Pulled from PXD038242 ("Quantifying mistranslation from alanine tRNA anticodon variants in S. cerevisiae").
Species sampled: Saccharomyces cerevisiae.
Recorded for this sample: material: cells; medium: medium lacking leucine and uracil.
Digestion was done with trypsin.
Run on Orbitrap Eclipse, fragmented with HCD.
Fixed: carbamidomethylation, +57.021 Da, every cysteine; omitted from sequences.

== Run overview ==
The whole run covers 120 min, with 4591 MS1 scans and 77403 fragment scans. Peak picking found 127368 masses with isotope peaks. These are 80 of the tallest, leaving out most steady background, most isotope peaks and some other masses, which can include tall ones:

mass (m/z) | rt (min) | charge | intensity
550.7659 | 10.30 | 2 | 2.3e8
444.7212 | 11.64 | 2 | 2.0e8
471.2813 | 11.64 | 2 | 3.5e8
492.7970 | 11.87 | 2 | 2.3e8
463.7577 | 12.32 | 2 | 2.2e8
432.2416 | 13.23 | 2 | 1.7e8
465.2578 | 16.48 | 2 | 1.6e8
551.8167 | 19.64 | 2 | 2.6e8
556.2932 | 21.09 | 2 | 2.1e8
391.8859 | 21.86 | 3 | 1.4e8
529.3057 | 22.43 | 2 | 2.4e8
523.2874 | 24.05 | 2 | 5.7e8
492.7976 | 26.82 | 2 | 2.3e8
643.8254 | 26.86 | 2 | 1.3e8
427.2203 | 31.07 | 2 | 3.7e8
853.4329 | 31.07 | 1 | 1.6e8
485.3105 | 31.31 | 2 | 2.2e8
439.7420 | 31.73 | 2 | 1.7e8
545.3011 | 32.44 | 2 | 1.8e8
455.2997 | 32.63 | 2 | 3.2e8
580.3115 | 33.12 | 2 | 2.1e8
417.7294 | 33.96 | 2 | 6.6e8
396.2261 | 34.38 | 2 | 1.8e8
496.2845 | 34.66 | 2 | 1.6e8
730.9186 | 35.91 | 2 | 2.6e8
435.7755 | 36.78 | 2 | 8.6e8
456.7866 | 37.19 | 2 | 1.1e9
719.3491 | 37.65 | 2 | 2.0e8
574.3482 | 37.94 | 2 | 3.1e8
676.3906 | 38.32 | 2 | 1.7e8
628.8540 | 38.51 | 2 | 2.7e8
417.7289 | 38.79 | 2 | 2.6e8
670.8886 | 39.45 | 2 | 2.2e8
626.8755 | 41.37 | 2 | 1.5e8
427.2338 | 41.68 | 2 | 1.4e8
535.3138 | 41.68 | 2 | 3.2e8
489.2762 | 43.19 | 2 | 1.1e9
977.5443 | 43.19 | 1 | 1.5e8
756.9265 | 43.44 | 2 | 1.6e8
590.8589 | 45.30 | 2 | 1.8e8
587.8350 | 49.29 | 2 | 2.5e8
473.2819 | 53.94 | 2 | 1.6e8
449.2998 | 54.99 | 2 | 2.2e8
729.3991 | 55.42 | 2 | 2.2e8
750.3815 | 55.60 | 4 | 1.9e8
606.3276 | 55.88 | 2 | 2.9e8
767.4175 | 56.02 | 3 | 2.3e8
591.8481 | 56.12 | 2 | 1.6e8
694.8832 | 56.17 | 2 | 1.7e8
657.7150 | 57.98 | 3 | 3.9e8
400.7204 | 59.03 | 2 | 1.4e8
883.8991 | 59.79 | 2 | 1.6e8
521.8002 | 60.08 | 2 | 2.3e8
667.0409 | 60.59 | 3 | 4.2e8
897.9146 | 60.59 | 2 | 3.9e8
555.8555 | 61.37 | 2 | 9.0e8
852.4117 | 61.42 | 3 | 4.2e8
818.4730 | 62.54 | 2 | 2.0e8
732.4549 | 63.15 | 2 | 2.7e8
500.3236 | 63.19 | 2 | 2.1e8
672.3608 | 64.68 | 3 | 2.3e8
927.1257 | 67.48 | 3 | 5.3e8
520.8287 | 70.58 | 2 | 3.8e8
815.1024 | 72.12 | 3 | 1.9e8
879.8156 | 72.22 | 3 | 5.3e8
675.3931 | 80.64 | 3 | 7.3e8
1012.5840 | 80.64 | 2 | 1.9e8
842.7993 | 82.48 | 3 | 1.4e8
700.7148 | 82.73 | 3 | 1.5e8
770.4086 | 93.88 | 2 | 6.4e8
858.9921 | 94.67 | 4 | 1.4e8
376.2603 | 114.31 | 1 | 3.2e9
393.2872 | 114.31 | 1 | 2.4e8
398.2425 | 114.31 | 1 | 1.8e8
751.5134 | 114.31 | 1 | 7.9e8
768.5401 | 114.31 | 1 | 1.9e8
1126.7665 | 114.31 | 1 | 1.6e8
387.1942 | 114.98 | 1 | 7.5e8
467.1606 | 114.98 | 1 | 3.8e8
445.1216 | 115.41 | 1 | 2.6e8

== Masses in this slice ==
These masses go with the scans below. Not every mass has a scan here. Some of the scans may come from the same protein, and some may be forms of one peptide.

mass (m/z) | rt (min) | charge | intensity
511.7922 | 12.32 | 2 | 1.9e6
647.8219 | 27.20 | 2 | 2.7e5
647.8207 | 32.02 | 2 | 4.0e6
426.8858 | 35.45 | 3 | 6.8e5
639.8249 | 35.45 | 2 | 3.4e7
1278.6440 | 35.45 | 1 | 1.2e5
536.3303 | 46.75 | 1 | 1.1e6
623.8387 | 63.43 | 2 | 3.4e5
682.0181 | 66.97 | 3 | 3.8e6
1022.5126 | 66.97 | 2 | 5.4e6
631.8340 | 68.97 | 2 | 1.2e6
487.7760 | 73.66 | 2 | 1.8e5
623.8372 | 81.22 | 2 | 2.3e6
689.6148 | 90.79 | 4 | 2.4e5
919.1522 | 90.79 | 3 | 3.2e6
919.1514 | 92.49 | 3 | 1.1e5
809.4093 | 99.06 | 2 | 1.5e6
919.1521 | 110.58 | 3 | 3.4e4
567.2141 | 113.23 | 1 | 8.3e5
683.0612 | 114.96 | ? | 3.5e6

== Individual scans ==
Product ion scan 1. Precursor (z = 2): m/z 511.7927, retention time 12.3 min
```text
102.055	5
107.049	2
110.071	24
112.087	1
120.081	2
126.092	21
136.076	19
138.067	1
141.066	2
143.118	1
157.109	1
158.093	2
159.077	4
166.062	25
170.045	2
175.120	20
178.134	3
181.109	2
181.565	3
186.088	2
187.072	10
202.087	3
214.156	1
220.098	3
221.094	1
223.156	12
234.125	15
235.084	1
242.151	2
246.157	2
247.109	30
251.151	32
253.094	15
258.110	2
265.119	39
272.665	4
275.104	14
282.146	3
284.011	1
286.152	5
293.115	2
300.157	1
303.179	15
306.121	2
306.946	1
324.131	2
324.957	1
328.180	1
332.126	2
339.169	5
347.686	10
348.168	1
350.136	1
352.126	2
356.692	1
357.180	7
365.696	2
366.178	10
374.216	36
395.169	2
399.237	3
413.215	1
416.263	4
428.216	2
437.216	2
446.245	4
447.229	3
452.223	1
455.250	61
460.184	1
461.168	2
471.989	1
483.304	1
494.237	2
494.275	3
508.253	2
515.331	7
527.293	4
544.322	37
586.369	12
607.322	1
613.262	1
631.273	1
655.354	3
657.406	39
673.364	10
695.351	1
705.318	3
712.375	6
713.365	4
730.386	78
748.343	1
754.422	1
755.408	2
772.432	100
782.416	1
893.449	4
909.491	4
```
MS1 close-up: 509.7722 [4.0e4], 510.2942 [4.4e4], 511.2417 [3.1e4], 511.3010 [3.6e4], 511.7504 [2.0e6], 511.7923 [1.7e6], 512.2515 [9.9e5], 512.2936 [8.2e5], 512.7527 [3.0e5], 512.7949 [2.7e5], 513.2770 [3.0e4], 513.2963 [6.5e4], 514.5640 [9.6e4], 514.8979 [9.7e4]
Best candidate: IHDAAVK[Acetyl]AR
Match probability: 99%
Protein: 5-methyltetrahydropteroyltriglutamate--homocysteine methyltransferase (MET6, P05694)
Assigned peaks: 110.071 immonium H, 112.087 immonium R-NH3, 126.092 immonium K(ac)-NH3, 143.118 immonium K(ac), 157.109 y(1)-H2O, 158.093 y(1)-NH3, 159.077 DA-CO internal, 175.120 y(1), 187.072 DA internal, 214.156 K[Acetyl]A-CO internal, 223.156 a(2), 242.151 K[Acetyl]A internal, 246.157 y(2), 251.151 b(2), 253.094 HD internal, 258.110 DAA internal, 324.131 HDA internal, 348.168 b(3)-H2O, 357.180 DAAV internal, 366.178 b(3), 395.169 HDAA internal, 399.237 y(3)-NH3, 416.263 y(3), 437.216 b(4), 446.245 y(8)-H2O++, 455.250 y(8)++, 508.253 b(5), 515.331 y(4), 586.369 y(5), 607.322 b(6), 657.406 y(6), 754.422 y(7)-H2O, 755.408 y(7)-NH3, 772.432 y(7), 909.491 y(8)

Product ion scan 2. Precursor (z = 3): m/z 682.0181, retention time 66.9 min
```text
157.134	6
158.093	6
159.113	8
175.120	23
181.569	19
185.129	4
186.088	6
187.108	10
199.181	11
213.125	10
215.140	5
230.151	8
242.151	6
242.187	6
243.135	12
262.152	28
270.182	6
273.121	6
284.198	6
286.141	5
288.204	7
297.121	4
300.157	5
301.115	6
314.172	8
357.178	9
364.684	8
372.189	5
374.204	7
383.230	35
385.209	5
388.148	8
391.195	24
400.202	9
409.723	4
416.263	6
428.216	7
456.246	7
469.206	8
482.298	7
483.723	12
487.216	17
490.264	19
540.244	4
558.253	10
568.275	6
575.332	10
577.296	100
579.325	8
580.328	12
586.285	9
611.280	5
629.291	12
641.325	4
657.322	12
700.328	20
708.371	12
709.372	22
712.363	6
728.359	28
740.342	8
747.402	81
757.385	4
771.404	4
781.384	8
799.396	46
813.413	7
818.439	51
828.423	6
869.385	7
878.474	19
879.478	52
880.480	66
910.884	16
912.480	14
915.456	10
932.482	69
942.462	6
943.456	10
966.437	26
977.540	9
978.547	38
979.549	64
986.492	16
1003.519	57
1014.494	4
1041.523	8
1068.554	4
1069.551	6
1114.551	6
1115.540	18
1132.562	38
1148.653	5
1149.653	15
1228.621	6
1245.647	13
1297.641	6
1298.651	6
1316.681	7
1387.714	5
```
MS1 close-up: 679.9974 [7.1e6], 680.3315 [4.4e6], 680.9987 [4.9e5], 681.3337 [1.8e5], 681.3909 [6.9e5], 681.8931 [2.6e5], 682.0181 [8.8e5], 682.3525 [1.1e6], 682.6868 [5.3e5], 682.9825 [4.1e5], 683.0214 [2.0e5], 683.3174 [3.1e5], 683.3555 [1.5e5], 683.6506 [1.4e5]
Best candidate: VSGQDVAAALEANAK[Acetyl]SVESR
Match probability: 99%
Protein: 5-methyltetrahydropteroyltriglutamate--homocysteine methyltransferase (MET6, P05694)
Assigned peaks: 157.134 AL-CO internal, 158.093 y(1)-NH3, 159.113 a(2), 175.120 y(1), 185.129 AL internal, 186.088 GQ internal, 187.108 b(2), 215.140 LE-CO internal, 242.151 AK[Acetyl] internal, 243.135 LE internal, 262.152 y(2), 273.121 SGQ internal, 286.141 DVA internal, 301.115 GQD internal, 314.172 ALE internal, 357.178 DVAA internal, 372.189 b(4), 374.204 y(6)++, 385.209 AALE internal, 388.148 SGQD internal, 391.195 y(3), 409.723 y(7)++, 428.216 LEAN internal, 469.206 b(5)-H2O, 487.216 b(5), 490.264 y(4), 568.275 b(6)-H2O, 577.296 y(5), 586.285 b(6), 657.322 b(7), 728.359 b(8), 747.402 y(6), 771.404 a(9), 781.384 b(9)-H2O, 799.396 b(9), 818.439 y(7), 828.423 y(16)-NH3++, 912.480 b(10), 915.456 y(8)-NH3, 932.482 y(8), 986.492 y(9)-NH3, 1003.519 y(9), 1041.523 b(11), 1114.551 y(10)-H2O, 1115.540 y(10)-NH3, 1132.562 y(10), 1228.621 y(11)-NH3, 1245.647 y(11), 1297.641 b(14), 1298.651 b(14) M+1, 1316.681 y(12), 1387.714 y(13)

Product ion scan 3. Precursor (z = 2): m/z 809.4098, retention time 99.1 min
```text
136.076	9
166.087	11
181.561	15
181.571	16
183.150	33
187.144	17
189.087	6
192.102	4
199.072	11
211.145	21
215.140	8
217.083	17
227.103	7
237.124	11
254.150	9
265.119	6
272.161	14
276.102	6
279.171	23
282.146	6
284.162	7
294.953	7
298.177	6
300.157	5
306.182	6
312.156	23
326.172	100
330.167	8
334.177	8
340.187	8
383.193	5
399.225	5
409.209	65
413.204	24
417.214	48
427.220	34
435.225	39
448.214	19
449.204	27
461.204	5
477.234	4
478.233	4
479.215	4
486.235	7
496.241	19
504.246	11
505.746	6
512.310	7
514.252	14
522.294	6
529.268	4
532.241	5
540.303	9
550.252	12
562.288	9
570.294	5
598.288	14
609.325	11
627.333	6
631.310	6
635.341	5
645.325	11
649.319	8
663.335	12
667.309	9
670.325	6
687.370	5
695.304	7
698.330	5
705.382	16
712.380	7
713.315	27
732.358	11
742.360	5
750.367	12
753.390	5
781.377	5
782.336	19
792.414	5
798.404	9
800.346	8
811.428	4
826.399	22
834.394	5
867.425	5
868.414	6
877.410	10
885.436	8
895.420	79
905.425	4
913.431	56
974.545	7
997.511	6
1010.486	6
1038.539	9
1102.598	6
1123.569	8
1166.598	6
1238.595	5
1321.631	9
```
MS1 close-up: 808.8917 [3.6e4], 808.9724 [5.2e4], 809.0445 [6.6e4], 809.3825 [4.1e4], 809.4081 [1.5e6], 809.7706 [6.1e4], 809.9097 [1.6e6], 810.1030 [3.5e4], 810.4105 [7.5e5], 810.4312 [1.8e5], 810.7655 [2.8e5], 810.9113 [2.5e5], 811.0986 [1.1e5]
Best candidate: YTK[Acetyl]YDLSPIDTLF
Match probability: 98%
Protein: 5-methyltetrahydropteroyltriglutamate--homocysteine methyltransferase (MET6, P05694)
Assigned peaks: 136.076 immonium Y, 166.087 y(1), 237.124 a(2), 265.119 b(2), 279.171 y(2), 298.177 LSP internal, 312.156 IDT-H2O internal, 326.172 PID internal, 330.167 IDT internal, 413.204 DLSP internal, 417.214 b(3)-H2O, 427.220 PIDT internal, 435.225 b(3), 448.214 b(7)-H2O++, 449.204 K[Acetyl]YD internal, 477.234 y(4)-H2O, 479.215 YDLS internal, 505.746 b(8)++, 540.303 PIDTL internal, 550.252 TK[Acetyl]YD internal, 562.288 b(9)++, 570.294 a(4), 598.288 b(4), 670.325 b(11)++, 687.370 y(6)-H2O, 695.304 b(5)-H2O, 705.382 y(6), 713.315 b(5), 792.414 y(7), 798.404 a(6), 826.399 b(6), 885.436 a(7), 895.420 b(7)-H2O, 913.431 b(7), 1010.486 b(8), 1123.569 b(9), 1238.595 b(10), 1321.631 b(11)-H2O

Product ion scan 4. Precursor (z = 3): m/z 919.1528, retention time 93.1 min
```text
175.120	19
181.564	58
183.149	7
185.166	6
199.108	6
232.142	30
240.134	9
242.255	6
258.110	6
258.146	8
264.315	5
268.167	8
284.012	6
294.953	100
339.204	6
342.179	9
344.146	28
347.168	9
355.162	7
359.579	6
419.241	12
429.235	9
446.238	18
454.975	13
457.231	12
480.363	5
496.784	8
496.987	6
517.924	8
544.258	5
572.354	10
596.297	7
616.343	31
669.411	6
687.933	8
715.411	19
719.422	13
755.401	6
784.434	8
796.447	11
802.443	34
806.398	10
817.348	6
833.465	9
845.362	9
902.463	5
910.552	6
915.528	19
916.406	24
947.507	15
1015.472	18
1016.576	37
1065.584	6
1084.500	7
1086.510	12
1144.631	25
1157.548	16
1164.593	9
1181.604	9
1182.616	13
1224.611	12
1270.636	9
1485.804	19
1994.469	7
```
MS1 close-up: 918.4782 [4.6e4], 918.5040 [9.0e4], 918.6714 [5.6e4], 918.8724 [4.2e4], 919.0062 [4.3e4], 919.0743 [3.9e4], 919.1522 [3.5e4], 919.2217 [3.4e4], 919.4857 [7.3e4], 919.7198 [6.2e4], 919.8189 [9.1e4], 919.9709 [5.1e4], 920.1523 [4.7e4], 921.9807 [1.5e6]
Best candidate: APEQFDEVVAAIGNK[Acetyl]QTLSVGIVDGR
Match probability: 99%
Protein: 5-methyltetrahydropteroyltriglutamate--homocysteine methyltransferase (MET6, P05694)
Assigned peaks: 175.120 y(1), 232.142 y(2), 258.110 EQ internal, 342.179 GNK[Acetyl] internal, 344.146 DEV internal, 347.168 y(3), 355.162 PEQ internal, 446.238 y(4), 616.343 y(6), 715.411 y(7), 784.434 y(8)-H2O, 802.443 y(8), 806.398 b(15)++, 915.528 y(9), 916.406 b(8), 1015.472 b(9), 1016.576 y(10), 1086.510 b(10), 1144.631 y(11), 1157.548 b(11), 1270.636 b(12), 1485.804 y(14)

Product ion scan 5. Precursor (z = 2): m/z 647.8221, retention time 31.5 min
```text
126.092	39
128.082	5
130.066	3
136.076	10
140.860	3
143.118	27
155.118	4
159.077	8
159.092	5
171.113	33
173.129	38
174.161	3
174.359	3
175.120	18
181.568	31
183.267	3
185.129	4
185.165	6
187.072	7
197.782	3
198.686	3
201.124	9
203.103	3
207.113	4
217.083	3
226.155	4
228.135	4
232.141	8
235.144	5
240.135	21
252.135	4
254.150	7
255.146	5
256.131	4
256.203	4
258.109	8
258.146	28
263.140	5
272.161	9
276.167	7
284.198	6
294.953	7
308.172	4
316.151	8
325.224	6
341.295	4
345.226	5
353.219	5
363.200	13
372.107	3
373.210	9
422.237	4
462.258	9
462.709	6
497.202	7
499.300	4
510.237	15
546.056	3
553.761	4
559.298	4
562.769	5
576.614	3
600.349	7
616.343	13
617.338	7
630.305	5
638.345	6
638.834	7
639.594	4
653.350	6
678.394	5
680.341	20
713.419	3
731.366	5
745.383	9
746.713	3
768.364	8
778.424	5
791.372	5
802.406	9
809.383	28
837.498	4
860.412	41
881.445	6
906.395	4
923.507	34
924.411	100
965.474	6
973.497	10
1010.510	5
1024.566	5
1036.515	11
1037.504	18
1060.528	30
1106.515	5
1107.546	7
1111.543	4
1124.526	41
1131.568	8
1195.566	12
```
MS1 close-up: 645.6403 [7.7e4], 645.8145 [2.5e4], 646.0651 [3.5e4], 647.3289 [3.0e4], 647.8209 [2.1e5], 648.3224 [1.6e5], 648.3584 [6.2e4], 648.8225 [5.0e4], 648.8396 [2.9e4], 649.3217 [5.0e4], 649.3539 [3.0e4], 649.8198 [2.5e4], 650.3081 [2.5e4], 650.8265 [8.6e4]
Best candidate: VASIDEK[Acetyl]M[Oxidation]STR
Match probability: 99%
Protein: 5-methyltetrahydropteroyltriglutamate--homocysteine methyltransferase (MET6, P05694)
Assigned peaks: 126.092 immonium K(ac)-NH3, 143.118 a(2), 159.077 AS internal, 171.113 b(2), 173.129 SI-CO internal, 175.120 y(1), 201.124 SI internal, 240.135 b(3)-H2O, 254.150 ASI-H2O internal, 258.146 b(3), 272.161 ASI internal, 276.167 y(2), 316.151 SID internal, 353.219 b(4)-H2O, 363.200 y(3), 462.709 y(7)++, 510.237 y(4), 553.761 y(9)-H2O++, 562.769 y(9)++, 616.343 y(5)-CH4SO, 680.341 y(5), 745.383 y(6)-CH4SO, 791.372 y(6)-H2O, 809.383 y(6), 860.412 y(7)-CH4SO, 906.395 y(7)-H2O, 924.411 y(7), 973.497 y(8)-CH4SO, 1037.504 y(8), 1060.528 y(9)-CH4SO, 1106.515 y(9)-H2O, 1124.526 y(9), 1131.568 y(10)-CH4SO, 1195.566 y(10)

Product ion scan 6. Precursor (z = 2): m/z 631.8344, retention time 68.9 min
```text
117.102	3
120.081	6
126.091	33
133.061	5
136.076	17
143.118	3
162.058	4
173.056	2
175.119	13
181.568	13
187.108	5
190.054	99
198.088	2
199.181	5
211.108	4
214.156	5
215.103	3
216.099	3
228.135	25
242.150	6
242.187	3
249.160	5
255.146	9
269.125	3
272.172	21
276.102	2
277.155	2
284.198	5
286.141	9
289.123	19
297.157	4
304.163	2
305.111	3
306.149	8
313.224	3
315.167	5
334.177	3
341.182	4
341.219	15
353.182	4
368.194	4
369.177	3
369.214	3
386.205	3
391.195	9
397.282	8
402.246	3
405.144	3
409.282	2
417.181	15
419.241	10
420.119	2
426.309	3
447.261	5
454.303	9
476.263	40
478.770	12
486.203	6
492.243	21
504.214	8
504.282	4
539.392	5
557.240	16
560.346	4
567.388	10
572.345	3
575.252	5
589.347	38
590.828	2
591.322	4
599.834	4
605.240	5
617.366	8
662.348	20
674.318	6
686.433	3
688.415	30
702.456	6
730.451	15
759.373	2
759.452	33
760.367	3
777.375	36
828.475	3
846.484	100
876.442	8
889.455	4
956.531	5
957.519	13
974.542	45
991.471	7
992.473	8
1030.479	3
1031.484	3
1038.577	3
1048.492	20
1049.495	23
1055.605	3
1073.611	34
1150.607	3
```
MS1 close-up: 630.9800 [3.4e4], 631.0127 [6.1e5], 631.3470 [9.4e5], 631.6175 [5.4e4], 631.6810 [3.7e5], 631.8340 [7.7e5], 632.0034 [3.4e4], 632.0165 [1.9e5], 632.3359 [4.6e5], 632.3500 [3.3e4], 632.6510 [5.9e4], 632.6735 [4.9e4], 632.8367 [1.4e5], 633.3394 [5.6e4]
Best candidate: [Acetyl]-M[Oxidation]VQSAVLGFPR
Match probability: 99%
Protein: 5-methyltetrahydropteroyltriglutamate--homocysteine methyltransferase (MET6, P05694)
Assigned peaks: 120.081 immonium F, 162.058 a(1), 175.119 y(1), 190.054 b(1), 198.088 QS-H2O internal, 216.099 QS internal, 228.135 VQ internal, 255.146 y(2)-NH3, 272.172 y(2), 284.198 AVL internal, 289.123 b(2), 297.157 VQS-H2O internal, 315.167 VQS internal, 341.219 AVLG internal, 353.182 b(3)-CH4SO, 386.205 VQSA internal, 417.181 b(3), 419.241 y(3), 476.263 y(4), 478.770 y(9)-H2O++, 486.203 b(4)-H2O, 504.214 b(4), 557.240 b(5)-H2O, 575.252 b(5), 589.347 y(5), 599.834 precursor-CH4SO++, 674.318 b(6), 688.415 y(6), 759.452 y(7), 828.475 y(8)-H2O, 846.484 y(8), 956.531 y(9)-H2O, 957.519 y(9)-NH3, 974.542 y(9), 1055.605 y(10)-H2O, 1073.611 y(10)

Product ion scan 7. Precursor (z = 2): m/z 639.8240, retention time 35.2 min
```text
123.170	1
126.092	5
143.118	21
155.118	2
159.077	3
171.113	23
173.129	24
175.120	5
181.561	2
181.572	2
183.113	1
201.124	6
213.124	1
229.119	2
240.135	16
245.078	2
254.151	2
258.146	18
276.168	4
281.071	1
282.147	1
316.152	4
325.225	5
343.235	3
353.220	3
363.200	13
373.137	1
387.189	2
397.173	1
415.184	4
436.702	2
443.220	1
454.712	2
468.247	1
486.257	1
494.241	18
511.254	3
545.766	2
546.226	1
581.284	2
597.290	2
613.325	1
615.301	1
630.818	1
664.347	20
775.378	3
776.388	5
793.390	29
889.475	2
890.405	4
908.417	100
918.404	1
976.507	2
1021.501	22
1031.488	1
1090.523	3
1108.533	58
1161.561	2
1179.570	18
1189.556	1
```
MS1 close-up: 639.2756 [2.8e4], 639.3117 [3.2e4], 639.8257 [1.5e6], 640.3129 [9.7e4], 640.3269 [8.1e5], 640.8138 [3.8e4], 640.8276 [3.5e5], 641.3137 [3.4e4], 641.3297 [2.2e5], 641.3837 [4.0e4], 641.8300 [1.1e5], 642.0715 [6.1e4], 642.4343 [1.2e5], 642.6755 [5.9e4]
Against scan 5, the neutral mass is about 16.00 Da lighter. Shared peaks include scan 5's b(2), b(3), y(1), y(2) and y(3). Shifted by that mass, divided by the ion's charge: scan 5's y(4) to 494.241, y(5) to 664.347, y(6) to 793.390, y(7) to 908.417, y(7)++ to 454.712.
Best candidate: VASIDEK[Acetyl]MSTR
Match probability: 99%
Protein: 5-methyltetrahydropteroyltriglutamate--homocysteine methyltransferase (MET6, P05694)
Assigned peaks: 126.092 immonium K(ac)-NH3, 143.118 a(2), 159.077 AS internal, 171.113 b(2), 173.129 SI-CO internal, 175.120 y(1), 183.113 SI-H2O internal, 201.124 SI internal, 229.119 ID internal, 240.135 b(3)-H2O, 245.078 DE internal, 258.146 b(3), 276.168 y(2), 316.152 SID internal, 353.220 b(4)-H2O, 363.200 y(3), 387.189 ASID internal, 397.173 DEK[Acetyl]-H2O internal, 415.184 DEK[Acetyl] internal, 454.712 y(7)++, 468.247 b(5)-H2O, 486.257 b(5), 494.241 y(4), 511.254 y(8)++, 545.766 y(9)-H2O++, 546.226 DEK[Acetyl]M internal, 581.284 y(10)-H2O++, 597.290 b(6)-H2O, 615.301 b(6), 630.818 precursor-H2O++, 664.347 y(5), 775.378 y(6)-H2O, 793.390 y(6), 890.405 y(7)-H2O, 908.417 y(7), 1021.501 y(8), 1090.523 y(9)-H2O, 1108.533 y(9), 1161.561 y(10)-H2O, 1179.570 y(10)

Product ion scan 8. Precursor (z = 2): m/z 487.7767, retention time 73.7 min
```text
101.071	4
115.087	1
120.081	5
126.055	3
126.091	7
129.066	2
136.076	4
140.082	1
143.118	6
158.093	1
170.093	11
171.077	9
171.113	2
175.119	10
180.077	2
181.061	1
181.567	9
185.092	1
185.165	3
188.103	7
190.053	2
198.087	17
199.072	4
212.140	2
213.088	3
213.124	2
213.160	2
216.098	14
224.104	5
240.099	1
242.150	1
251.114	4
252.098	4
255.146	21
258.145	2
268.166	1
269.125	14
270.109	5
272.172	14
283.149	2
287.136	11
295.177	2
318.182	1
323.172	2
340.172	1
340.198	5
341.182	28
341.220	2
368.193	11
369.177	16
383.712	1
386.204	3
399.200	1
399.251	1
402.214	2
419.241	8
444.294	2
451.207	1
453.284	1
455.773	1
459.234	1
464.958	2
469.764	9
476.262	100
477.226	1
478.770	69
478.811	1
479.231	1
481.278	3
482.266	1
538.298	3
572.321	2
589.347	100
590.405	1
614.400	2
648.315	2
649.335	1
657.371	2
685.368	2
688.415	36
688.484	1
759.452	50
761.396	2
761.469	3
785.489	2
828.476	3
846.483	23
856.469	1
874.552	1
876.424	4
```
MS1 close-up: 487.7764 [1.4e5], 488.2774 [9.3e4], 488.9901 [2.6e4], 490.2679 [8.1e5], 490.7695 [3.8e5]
Relative to scan 6, this peptide measures about 288.12 Da lighter. Shared peaks include that scan's y(1), y(2), y(3), y(4), y(5), y(6), y(7) and y(8). Shifted by that mass: scan 6's b(4) to 216.098 (b(2) here), b(5) to 287.136 (b(3) here), b(6) to 386.204 (b(4) here).
Best candidate: QSAVLGFPR
Match probability: 99%
Protein: 5-methyltetrahydropteroyltriglutamate--homocysteine methyltransferase (MET6, P05694)
Assigned peaks: 101.071 a(1), 120.081 immonium F, 143.118 AV-CO internal, 158.093 y(1)-NH3, 171.113 AV internal, 175.119 y(1), 185.165 VL-CO internal, 188.103 a(2), 198.087 b(2)-H2O, 199.072 b(2)-NH3, 213.160 VL internal, 216.098 b(2), 255.146 y(2)-NH3, 258.145 SAV internal, 269.125 b(3)-H2O, 270.109 b(3)-NH3, 272.172 y(2), 287.136 b(3), 295.177 y(5)++, 318.182 LGF internal, 341.220 AVLG internal, 368.193 b(4)-H2O, 369.177 b(4)-NH3, 386.204 b(4), 402.214 y(3)-NH3, 419.241 y(3), 459.234 y(4)-NH3, 476.262 y(4), 478.770 precursor-H2O++, 481.278 b(5)-H2O, 482.266 b(5)-NH3, 538.298 b(6)-H2O, 572.321 y(5)-NH3, 589.347 y(5), 685.368 b(7)-H2O, 688.415 y(6), 759.452 y(7), 828.476 y(8)-H2O, 846.483 y(8)

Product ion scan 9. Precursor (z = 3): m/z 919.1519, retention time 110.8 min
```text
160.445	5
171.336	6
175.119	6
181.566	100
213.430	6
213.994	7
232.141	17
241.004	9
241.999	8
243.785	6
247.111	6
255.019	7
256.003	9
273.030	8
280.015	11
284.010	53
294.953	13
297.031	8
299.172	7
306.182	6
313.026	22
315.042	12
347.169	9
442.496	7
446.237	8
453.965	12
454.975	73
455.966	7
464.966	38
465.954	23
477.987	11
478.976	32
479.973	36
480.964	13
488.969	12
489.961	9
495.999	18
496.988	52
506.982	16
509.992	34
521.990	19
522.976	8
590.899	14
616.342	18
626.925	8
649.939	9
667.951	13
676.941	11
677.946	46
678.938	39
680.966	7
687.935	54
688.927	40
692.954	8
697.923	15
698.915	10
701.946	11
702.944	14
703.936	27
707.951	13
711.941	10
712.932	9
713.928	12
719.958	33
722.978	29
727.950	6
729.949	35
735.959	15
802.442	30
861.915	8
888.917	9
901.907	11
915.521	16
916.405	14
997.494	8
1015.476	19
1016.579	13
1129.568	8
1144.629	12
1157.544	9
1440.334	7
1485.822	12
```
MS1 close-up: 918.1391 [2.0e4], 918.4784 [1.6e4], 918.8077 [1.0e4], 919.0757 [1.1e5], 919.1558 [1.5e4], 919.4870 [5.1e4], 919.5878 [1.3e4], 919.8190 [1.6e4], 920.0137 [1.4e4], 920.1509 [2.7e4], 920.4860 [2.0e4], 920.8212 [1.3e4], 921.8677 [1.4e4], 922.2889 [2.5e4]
The same precursor as scan 4, but 18 min later. Recurring here: that scan's y(3), y(4), y(6), y(8), y(9), y(10), y(11) and y(14).
Best candidate: APEQFDEVVAAIGNK[Acetyl]QTLSVGIVDGR
Match probability: 90%
Protein: 5-methyltetrahydropteroyltriglutamate--homocysteine methyltransferase (MET6, P05694)
Assigned peaks: 175.119 y(1), 232.141 y(2), 347.169 y(3), 446.237 y(4), 616.342 y(6), 802.442 y(8), 861.915 b(16)-NH3++, 915.521 y(9), 916.405 b(8), 1015.476 b(9), 1016.579 y(10), 1144.629 y(11), 1157.544 b(11), 1485.822 y(14)

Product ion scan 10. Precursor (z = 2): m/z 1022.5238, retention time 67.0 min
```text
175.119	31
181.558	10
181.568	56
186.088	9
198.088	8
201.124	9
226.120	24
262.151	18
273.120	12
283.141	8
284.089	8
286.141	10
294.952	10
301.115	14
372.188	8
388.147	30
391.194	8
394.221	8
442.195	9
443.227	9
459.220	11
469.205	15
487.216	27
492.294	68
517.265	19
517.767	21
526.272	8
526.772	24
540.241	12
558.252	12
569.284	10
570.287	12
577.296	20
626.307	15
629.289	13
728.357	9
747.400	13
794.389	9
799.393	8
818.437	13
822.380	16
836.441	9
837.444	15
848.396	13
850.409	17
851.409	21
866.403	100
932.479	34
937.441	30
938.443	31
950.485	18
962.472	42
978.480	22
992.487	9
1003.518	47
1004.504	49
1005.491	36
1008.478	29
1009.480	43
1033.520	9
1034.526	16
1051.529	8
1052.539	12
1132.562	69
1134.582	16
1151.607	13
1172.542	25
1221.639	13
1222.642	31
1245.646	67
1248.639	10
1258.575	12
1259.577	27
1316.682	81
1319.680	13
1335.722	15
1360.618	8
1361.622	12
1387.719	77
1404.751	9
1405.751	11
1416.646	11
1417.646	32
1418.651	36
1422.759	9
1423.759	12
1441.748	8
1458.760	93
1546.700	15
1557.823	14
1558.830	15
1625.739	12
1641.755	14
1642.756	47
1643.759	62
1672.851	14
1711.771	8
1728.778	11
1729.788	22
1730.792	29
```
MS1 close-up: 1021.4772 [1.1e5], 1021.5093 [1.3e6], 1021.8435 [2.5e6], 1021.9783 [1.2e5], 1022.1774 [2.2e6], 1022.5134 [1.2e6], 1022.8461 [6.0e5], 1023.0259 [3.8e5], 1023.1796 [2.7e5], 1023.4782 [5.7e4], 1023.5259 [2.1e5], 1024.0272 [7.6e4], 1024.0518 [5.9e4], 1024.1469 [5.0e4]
Same neutral mass as scan 2, at another charge and at about the same time. Shared peaks include scan 2's y(6), y(7), y(8), y(9), y(10), y(11), y(12) and y(13).
Best candidate: VSGQDVAAALEANAK[Acetyl]SVESR
Match probability: 99%
Protein: 5-methyltetrahydropteroyltriglutamate--homocysteine methyltransferase (MET6, P05694)
Assigned peaks: 175.119 y(1), 226.120 b(3)-H2O, 262.151 y(2), 273.120 SGQ internal, 286.141 DVA internal, 301.115 GQD internal, 372.188 b(4), 388.147 SGQD internal, 391.194 y(3), 443.227 NAK[Acetyl]S internal, 459.220 a(5), 469.205 b(5)-H2O, 487.216 b(5), 577.296 y(5), 728.357 b(8), 747.400 y(6), 799.393 b(9), 818.437 y(7), 932.479 y(8), 1003.518 y(9), 1132.562 y(10), 1245.646 y(11), 1316.682 y(12), 1387.719 y(13), 1458.760 y(14), 1557.823 y(15), 1558.830 y(15) M+1, 1672.851 y(16)

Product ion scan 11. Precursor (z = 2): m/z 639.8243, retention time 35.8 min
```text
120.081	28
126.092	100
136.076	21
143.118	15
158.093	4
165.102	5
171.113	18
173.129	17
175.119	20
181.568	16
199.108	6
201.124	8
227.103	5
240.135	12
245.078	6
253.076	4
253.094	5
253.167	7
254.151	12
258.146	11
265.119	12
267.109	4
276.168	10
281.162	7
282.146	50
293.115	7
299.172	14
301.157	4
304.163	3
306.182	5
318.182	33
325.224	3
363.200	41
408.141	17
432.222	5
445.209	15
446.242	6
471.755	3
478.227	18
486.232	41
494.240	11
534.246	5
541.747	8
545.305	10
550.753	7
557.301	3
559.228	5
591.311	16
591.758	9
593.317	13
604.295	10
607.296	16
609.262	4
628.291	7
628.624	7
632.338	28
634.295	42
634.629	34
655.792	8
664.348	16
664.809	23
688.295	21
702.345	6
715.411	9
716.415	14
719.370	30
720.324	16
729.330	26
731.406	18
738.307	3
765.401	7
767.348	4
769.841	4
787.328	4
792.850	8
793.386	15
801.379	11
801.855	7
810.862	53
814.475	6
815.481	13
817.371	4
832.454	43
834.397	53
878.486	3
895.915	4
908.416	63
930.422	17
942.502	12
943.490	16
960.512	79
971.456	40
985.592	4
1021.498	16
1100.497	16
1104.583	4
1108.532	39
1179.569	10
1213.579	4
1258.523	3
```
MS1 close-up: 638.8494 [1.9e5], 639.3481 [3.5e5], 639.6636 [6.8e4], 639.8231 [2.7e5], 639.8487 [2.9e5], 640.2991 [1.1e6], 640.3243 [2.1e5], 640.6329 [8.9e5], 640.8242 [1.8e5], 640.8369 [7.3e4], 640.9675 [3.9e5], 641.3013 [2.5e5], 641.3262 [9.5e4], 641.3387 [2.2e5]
The same precursor as scan 7. The peaks in common include that scan's y(3), y(4), y(5), y(6), y(7), y(8), y(9) and y(10).
Best candidate: VASIDEK[Acetyl]MSTR
Match probability: 99%
Protein: 5-methyltetrahydropteroyltriglutamate--homocysteine methyltransferase (MET6, P05694)
Assigned peaks: 126.092 immonium K(ac)-NH3, 143.118 a(2), 158.093 y(1)-NH3, 171.113 b(2), 175.119 y(1), 240.135 b(3)-H2O, 258.146 b(3), 276.168 y(2), 363.200 y(3), 494.240 y(4), 664.348 y(5), 793.386 y(6), 908.416 y(7), 1021.498 y(8), 1108.532 y(9), 1179.569 y(10)

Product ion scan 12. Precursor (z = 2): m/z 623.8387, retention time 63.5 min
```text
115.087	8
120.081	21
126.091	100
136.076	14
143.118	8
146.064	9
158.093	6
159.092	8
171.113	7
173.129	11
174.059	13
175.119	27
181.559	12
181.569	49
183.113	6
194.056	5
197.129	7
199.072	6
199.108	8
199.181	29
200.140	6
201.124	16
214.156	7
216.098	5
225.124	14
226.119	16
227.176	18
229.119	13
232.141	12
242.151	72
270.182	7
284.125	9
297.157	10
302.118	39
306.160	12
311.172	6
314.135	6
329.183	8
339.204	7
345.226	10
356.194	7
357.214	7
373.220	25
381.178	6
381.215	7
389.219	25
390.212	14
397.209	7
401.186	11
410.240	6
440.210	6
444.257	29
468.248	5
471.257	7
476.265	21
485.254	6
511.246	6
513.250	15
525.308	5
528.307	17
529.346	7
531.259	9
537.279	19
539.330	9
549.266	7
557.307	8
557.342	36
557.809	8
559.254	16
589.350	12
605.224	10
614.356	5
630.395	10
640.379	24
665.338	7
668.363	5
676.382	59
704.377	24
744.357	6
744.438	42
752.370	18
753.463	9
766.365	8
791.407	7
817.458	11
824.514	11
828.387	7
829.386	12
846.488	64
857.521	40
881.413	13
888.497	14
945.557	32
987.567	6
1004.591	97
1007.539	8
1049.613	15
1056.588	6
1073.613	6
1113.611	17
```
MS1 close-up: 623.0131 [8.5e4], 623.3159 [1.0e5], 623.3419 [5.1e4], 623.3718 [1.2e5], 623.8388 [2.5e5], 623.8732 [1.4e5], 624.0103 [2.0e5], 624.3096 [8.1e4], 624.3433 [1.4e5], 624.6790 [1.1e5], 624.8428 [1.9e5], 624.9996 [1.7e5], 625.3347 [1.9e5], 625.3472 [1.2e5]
Compared with scan 6, this peptide measures about 15.99 Da lighter. Shared peaks include that scan's y(1), y(4), y(5), y(8) and y(10). Moved by the same mass: that scan's b(1) to 174.059, b(3) to 401.186, b(5) to 559.254.
Best candidate: [Acetyl]-MVQSAVLGFPR
Match probability: 55%
Runners-up: [Acetyl]-MQVSAVLGFPR, 35%
Protein: 5-methyltetrahydropteroyltriglutamate--homocysteine methyltransferase (MET6, P05694), if the peptide is right
Assigned peaks, taking the likeliest candidate: 120.081 immonium F, 146.064 a(1), 158.093 y(1)-NH3, 174.059 b(1), 175.119 y(1), 401.186 b(3), 476.265 y(4), 528.307 y(10)-H2O++, 531.259 a(5), 559.254 b(5), 589.350 y(5), 846.488 y(8), 1056.588 y(10)-NH3, 1073.613 y(10)

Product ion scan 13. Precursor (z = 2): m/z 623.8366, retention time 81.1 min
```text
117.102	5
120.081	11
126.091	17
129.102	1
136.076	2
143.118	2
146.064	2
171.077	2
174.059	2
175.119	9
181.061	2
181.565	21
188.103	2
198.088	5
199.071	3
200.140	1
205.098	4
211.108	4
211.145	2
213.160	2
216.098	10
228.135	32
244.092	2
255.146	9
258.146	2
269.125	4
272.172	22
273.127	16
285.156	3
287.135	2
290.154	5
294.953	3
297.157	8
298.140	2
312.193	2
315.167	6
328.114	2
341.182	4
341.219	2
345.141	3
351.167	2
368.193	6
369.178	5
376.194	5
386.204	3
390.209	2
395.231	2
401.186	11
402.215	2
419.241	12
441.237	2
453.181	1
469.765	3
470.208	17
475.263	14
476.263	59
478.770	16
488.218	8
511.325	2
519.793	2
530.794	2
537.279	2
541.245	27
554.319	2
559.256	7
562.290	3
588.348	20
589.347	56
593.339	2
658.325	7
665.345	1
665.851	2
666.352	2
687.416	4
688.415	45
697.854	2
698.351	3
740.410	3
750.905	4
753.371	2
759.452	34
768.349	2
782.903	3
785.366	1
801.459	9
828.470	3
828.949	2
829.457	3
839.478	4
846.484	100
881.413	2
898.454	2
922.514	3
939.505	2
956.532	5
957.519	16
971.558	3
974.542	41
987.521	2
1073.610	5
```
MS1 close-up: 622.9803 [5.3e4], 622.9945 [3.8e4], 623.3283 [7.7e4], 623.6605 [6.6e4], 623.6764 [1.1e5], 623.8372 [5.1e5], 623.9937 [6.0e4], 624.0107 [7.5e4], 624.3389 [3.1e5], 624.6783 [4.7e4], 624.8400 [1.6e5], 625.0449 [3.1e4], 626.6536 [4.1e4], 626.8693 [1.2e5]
Against scan 6, the neutral mass is about 16.00 Da lighter. Shared peaks include that scan's y(3), y(4), y(5), y(6), y(7), y(8), y(9) and y(10). Moved by the same mass: that scan's b(1) to 174.059, b(2) to 273.127, b(3) to 401.186, b(4) to 488.218, b(5) to 559.256.
Best candidate: [Acetyl]-MVQSAVLGFPR
Match probability: 99%
Protein: 5-methyltetrahydropteroyltriglutamate--homocysteine methyltransferase (MET6, P05694)
Assigned peaks: 120.081 immonium F, 146.064 a(1), 174.059 b(1), 175.119 y(1), 188.103 QS-CO internal, 198.088 QS-H2O internal, 200.140 VQ-CO internal, 205.098 GF internal, 213.160 VL internal, 216.098 QS internal, 228.135 VQ internal, 255.146 y(2)-NH3, 258.146 SAV internal, 269.125 QSA-H2O internal, 272.172 y(2), 273.127 b(2), 287.135 QSA internal, 297.157 VQS-H2O internal, 315.167 VQS internal, 341.219 AVLG internal, 386.204 VQSA internal, 401.186 b(3), 402.215 y(3)-NH3, 419.241 y(3), 470.208 b(4)-H2O, 476.263 y(4), 478.770 y(9)-H2O++, 488.218 b(4), 541.245 b(5)-H2O, 559.256 b(5), 589.347 y(5), 658.325 b(6), 688.415 y(6), 759.452 y(7), 828.470 y(8)-H2O, 829.457 y(8)-NH3, 846.484 y(8), 956.532 y(9)-H2O, 957.519 y(9)-NH3, 974.542 y(9), 1073.610 y(10)

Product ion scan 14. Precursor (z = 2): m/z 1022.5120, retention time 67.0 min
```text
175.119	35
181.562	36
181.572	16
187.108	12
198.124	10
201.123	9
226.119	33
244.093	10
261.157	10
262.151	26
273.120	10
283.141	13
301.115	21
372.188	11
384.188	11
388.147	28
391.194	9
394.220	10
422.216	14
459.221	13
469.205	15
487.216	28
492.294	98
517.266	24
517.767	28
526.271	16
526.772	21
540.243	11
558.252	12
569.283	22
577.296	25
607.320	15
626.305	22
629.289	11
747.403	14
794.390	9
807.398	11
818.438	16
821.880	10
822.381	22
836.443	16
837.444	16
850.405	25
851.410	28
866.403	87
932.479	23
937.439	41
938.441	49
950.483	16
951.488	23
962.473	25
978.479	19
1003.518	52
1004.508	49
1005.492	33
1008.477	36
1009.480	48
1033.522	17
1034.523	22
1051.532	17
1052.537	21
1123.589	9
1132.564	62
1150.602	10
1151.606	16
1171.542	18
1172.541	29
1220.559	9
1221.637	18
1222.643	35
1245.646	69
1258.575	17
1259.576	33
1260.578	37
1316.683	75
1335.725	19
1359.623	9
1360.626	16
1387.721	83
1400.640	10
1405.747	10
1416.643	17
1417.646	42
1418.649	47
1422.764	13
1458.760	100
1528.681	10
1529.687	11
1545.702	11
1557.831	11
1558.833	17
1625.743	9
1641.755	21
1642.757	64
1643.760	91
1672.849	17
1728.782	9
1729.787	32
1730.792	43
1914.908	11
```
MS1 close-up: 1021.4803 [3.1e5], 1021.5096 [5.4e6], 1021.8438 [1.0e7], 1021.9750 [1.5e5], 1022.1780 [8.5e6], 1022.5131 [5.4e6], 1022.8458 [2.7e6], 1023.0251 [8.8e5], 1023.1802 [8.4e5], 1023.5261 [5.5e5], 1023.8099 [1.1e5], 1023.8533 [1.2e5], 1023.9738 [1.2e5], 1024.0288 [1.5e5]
The same neutral mass as scan 2, in a different charge state and at about the same time. Recurring here: scan 2's y(6), y(7), y(8), y(9), y(10), y(11), y(12) and y(13).
Best candidate: VSGQDVAAALEANAK[Acetyl]SVESR
Match probability: 90%
Protein: 5-methyltetrahydropteroyltriglutamate--homocysteine methyltransferase (MET6, P05694)
Assigned peaks: 175.119 y(1), 187.108 b(2), 226.119 b(3)-H2O, 262.151 y(2), 273.120 SGQ internal, 301.115 GQD internal, 372.188 b(4), 388.147 SGQD internal, 391.194 y(3), 459.221 a(5), 469.205 b(5)-H2O, 487.216 b(5), 577.296 y(5), 747.403 y(6), 818.438 y(7), 932.479 y(8), 1003.518 y(9), 1132.564 y(10), 1245.646 y(11), 1316.683 y(12), 1387.721 y(13), 1458.760 y(14), 1557.831 y(15), 1558.833 y(15) M+1, 1672.849 y(16)

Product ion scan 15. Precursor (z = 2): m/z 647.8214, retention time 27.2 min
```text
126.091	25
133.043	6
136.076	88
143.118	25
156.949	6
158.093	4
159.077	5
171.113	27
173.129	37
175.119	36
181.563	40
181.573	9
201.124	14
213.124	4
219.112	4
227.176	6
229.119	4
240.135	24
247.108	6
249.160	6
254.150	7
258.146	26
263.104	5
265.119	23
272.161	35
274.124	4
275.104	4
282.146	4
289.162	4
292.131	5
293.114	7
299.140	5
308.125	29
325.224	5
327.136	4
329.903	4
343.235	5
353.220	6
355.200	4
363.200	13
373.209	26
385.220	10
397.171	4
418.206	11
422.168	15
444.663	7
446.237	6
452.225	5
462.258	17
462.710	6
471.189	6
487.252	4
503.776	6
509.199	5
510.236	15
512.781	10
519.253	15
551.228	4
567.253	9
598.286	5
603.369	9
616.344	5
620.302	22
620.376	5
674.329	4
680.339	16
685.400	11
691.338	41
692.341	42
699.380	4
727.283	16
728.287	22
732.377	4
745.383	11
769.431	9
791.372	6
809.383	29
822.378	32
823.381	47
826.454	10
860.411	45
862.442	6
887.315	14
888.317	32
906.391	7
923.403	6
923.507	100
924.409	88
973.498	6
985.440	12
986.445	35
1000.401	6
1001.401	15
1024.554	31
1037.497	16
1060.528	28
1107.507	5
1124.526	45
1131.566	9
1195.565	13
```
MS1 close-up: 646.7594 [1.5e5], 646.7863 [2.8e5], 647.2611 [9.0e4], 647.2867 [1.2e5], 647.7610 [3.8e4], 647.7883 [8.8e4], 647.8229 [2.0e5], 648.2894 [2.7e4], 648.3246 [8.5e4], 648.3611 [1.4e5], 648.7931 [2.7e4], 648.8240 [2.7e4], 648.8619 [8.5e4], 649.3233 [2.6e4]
The same precursor as scan 5, but 4 min earlier. Recurring here: scan 5's y(4), y(5), y(6), y(7), y(7)++, y(8), y(9) and y(10).
Best candidate: VASIDEK[Acetyl]M[Oxidation]STR
Match probability: 99%
Protein: 5-methyltetrahydropteroyltriglutamate--homocysteine methyltransferase (MET6, P05694)
Assigned peaks: 126.091 immonium K(ac)-NH3, 143.118 a(2), 158.093 y(1)-NH3, 171.113 b(2), 175.119 y(1), 240.135 b(3)-H2O, 254.150 ASI-H2O internal, 258.146 b(3), 272.161 ASI internal, 353.220 b(4)-H2O, 363.200 y(3), 446.237 y(4)-CH4SO, 462.710 y(7)++, 487.252 y(8)-CH4SO++, 510.236 y(4), 519.253 y(8)++, 598.286 y(10)++, 616.344 y(5)-CH4SO, 680.339 y(5), 745.383 y(6)-CH4SO, 791.372 y(6)-H2O, 809.383 y(6), 860.411 y(7)-CH4SO, 924.409 y(7), 973.498 y(8)-CH4SO, 1037.497 y(8), 1060.528 y(9)-CH4SO, 1107.507 y(9)-NH3, 1124.526 y(9), 1131.566 y(10)-CH4SO, 1195.565 y(10)

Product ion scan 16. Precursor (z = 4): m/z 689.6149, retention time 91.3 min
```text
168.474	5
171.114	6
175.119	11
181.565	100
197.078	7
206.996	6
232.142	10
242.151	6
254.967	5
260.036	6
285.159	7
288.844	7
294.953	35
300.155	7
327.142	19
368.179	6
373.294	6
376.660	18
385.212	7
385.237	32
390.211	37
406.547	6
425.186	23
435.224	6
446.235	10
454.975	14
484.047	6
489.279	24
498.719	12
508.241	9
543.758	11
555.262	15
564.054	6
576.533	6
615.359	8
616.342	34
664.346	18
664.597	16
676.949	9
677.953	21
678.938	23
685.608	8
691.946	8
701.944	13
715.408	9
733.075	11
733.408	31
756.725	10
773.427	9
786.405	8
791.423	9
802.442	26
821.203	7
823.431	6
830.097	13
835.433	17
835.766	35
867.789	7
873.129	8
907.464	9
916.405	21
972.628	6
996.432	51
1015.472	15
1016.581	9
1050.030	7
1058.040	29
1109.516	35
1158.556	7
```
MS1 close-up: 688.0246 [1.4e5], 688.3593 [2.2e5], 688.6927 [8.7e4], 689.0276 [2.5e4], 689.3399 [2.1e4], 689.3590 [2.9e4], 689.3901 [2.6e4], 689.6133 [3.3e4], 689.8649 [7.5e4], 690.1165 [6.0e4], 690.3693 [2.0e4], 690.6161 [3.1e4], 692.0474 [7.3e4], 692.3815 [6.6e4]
Same neutral mass as scan 9, at another charge, but 19 min earlier. Shared peaks include that scan's b(8), b(9), y(1), y(2), y(4), y(6), y(8) and y(10).
Best candidate: APEQFDEVVAAIGNK[Acetyl]QTLSVGIVDGR
Match probability: 90%
Protein: 5-methyltetrahydropteroyltriglutamate--homocysteine methyltransferase (MET6, P05694)
Assigned peaks: 175.119 y(1), 232.142 y(2), 446.235 y(4), 555.262 b(5)-H2O, 616.342 y(6), 715.408 y(7), 802.442 y(8), 916.405 b(8), 1015.472 b(9), 1016.581 y(10)

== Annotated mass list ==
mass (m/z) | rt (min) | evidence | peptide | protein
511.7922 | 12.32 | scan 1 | IHDAAVK[Acetyl]AR | MET6
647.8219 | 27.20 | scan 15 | VASIDEK[Acetyl]M[Oxidation]STR | MET6
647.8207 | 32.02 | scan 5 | VASIDEK[Acetyl]M[Oxidation]STR | MET6
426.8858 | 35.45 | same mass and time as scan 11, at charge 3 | VASIDEK[Acetyl]MSTR | MET6
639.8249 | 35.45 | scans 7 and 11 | VASIDEK[Acetyl]MSTR | MET6
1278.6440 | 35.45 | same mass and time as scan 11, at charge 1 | VASIDEK[Acetyl]MSTR | MET6
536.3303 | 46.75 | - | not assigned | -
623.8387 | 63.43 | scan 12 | [Acetyl]-MVQSAVLGFPR (uncertain) | MET6, if the peptide is right
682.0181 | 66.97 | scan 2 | VSGQDVAAALEANAK[Acetyl]SVESR | MET6
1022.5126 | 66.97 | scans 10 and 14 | VSGQDVAAALEANAK[Acetyl]SVESR | MET6
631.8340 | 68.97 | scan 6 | [Acetyl]-M[Oxidation]VQSAVLGFPR | MET6
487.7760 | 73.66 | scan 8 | QSAVLGFPR | MET6
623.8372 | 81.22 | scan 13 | [Acetyl]-MVQSAVLGFPR | MET6
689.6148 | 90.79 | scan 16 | APEQFDEVVAAIGNK[Acetyl]QTLSVGIVDGR | MET6
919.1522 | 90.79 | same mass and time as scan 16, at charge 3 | APEQFDEVVAAIGNK[Acetyl]QTLSVGIVDGR | MET6
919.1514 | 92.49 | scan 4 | APEQFDEVVAAIGNK[Acetyl]QTLSVGIVDGR | MET6
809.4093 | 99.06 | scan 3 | YTK[Acetyl]YDLSPIDTLF | MET6
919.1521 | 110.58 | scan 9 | APEQFDEVVAAIGNK[Acetyl]QTLSVGIVDGR | MET6
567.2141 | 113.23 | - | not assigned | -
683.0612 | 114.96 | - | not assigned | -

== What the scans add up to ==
- Scans 1, 2, 3, 4, 5, 6, 7, 8, 9, 10, 11, 13, 14, 15 and 16: 7 peptides of 5-methyltetrahydropteroyltriglutamate--homocysteine methyltransferase (MET6, P05694). These scans cover residues 1-11, 83-95, 278-303, 375-394 and 400-419 of its 767 residues. Scan 12 may belong here too.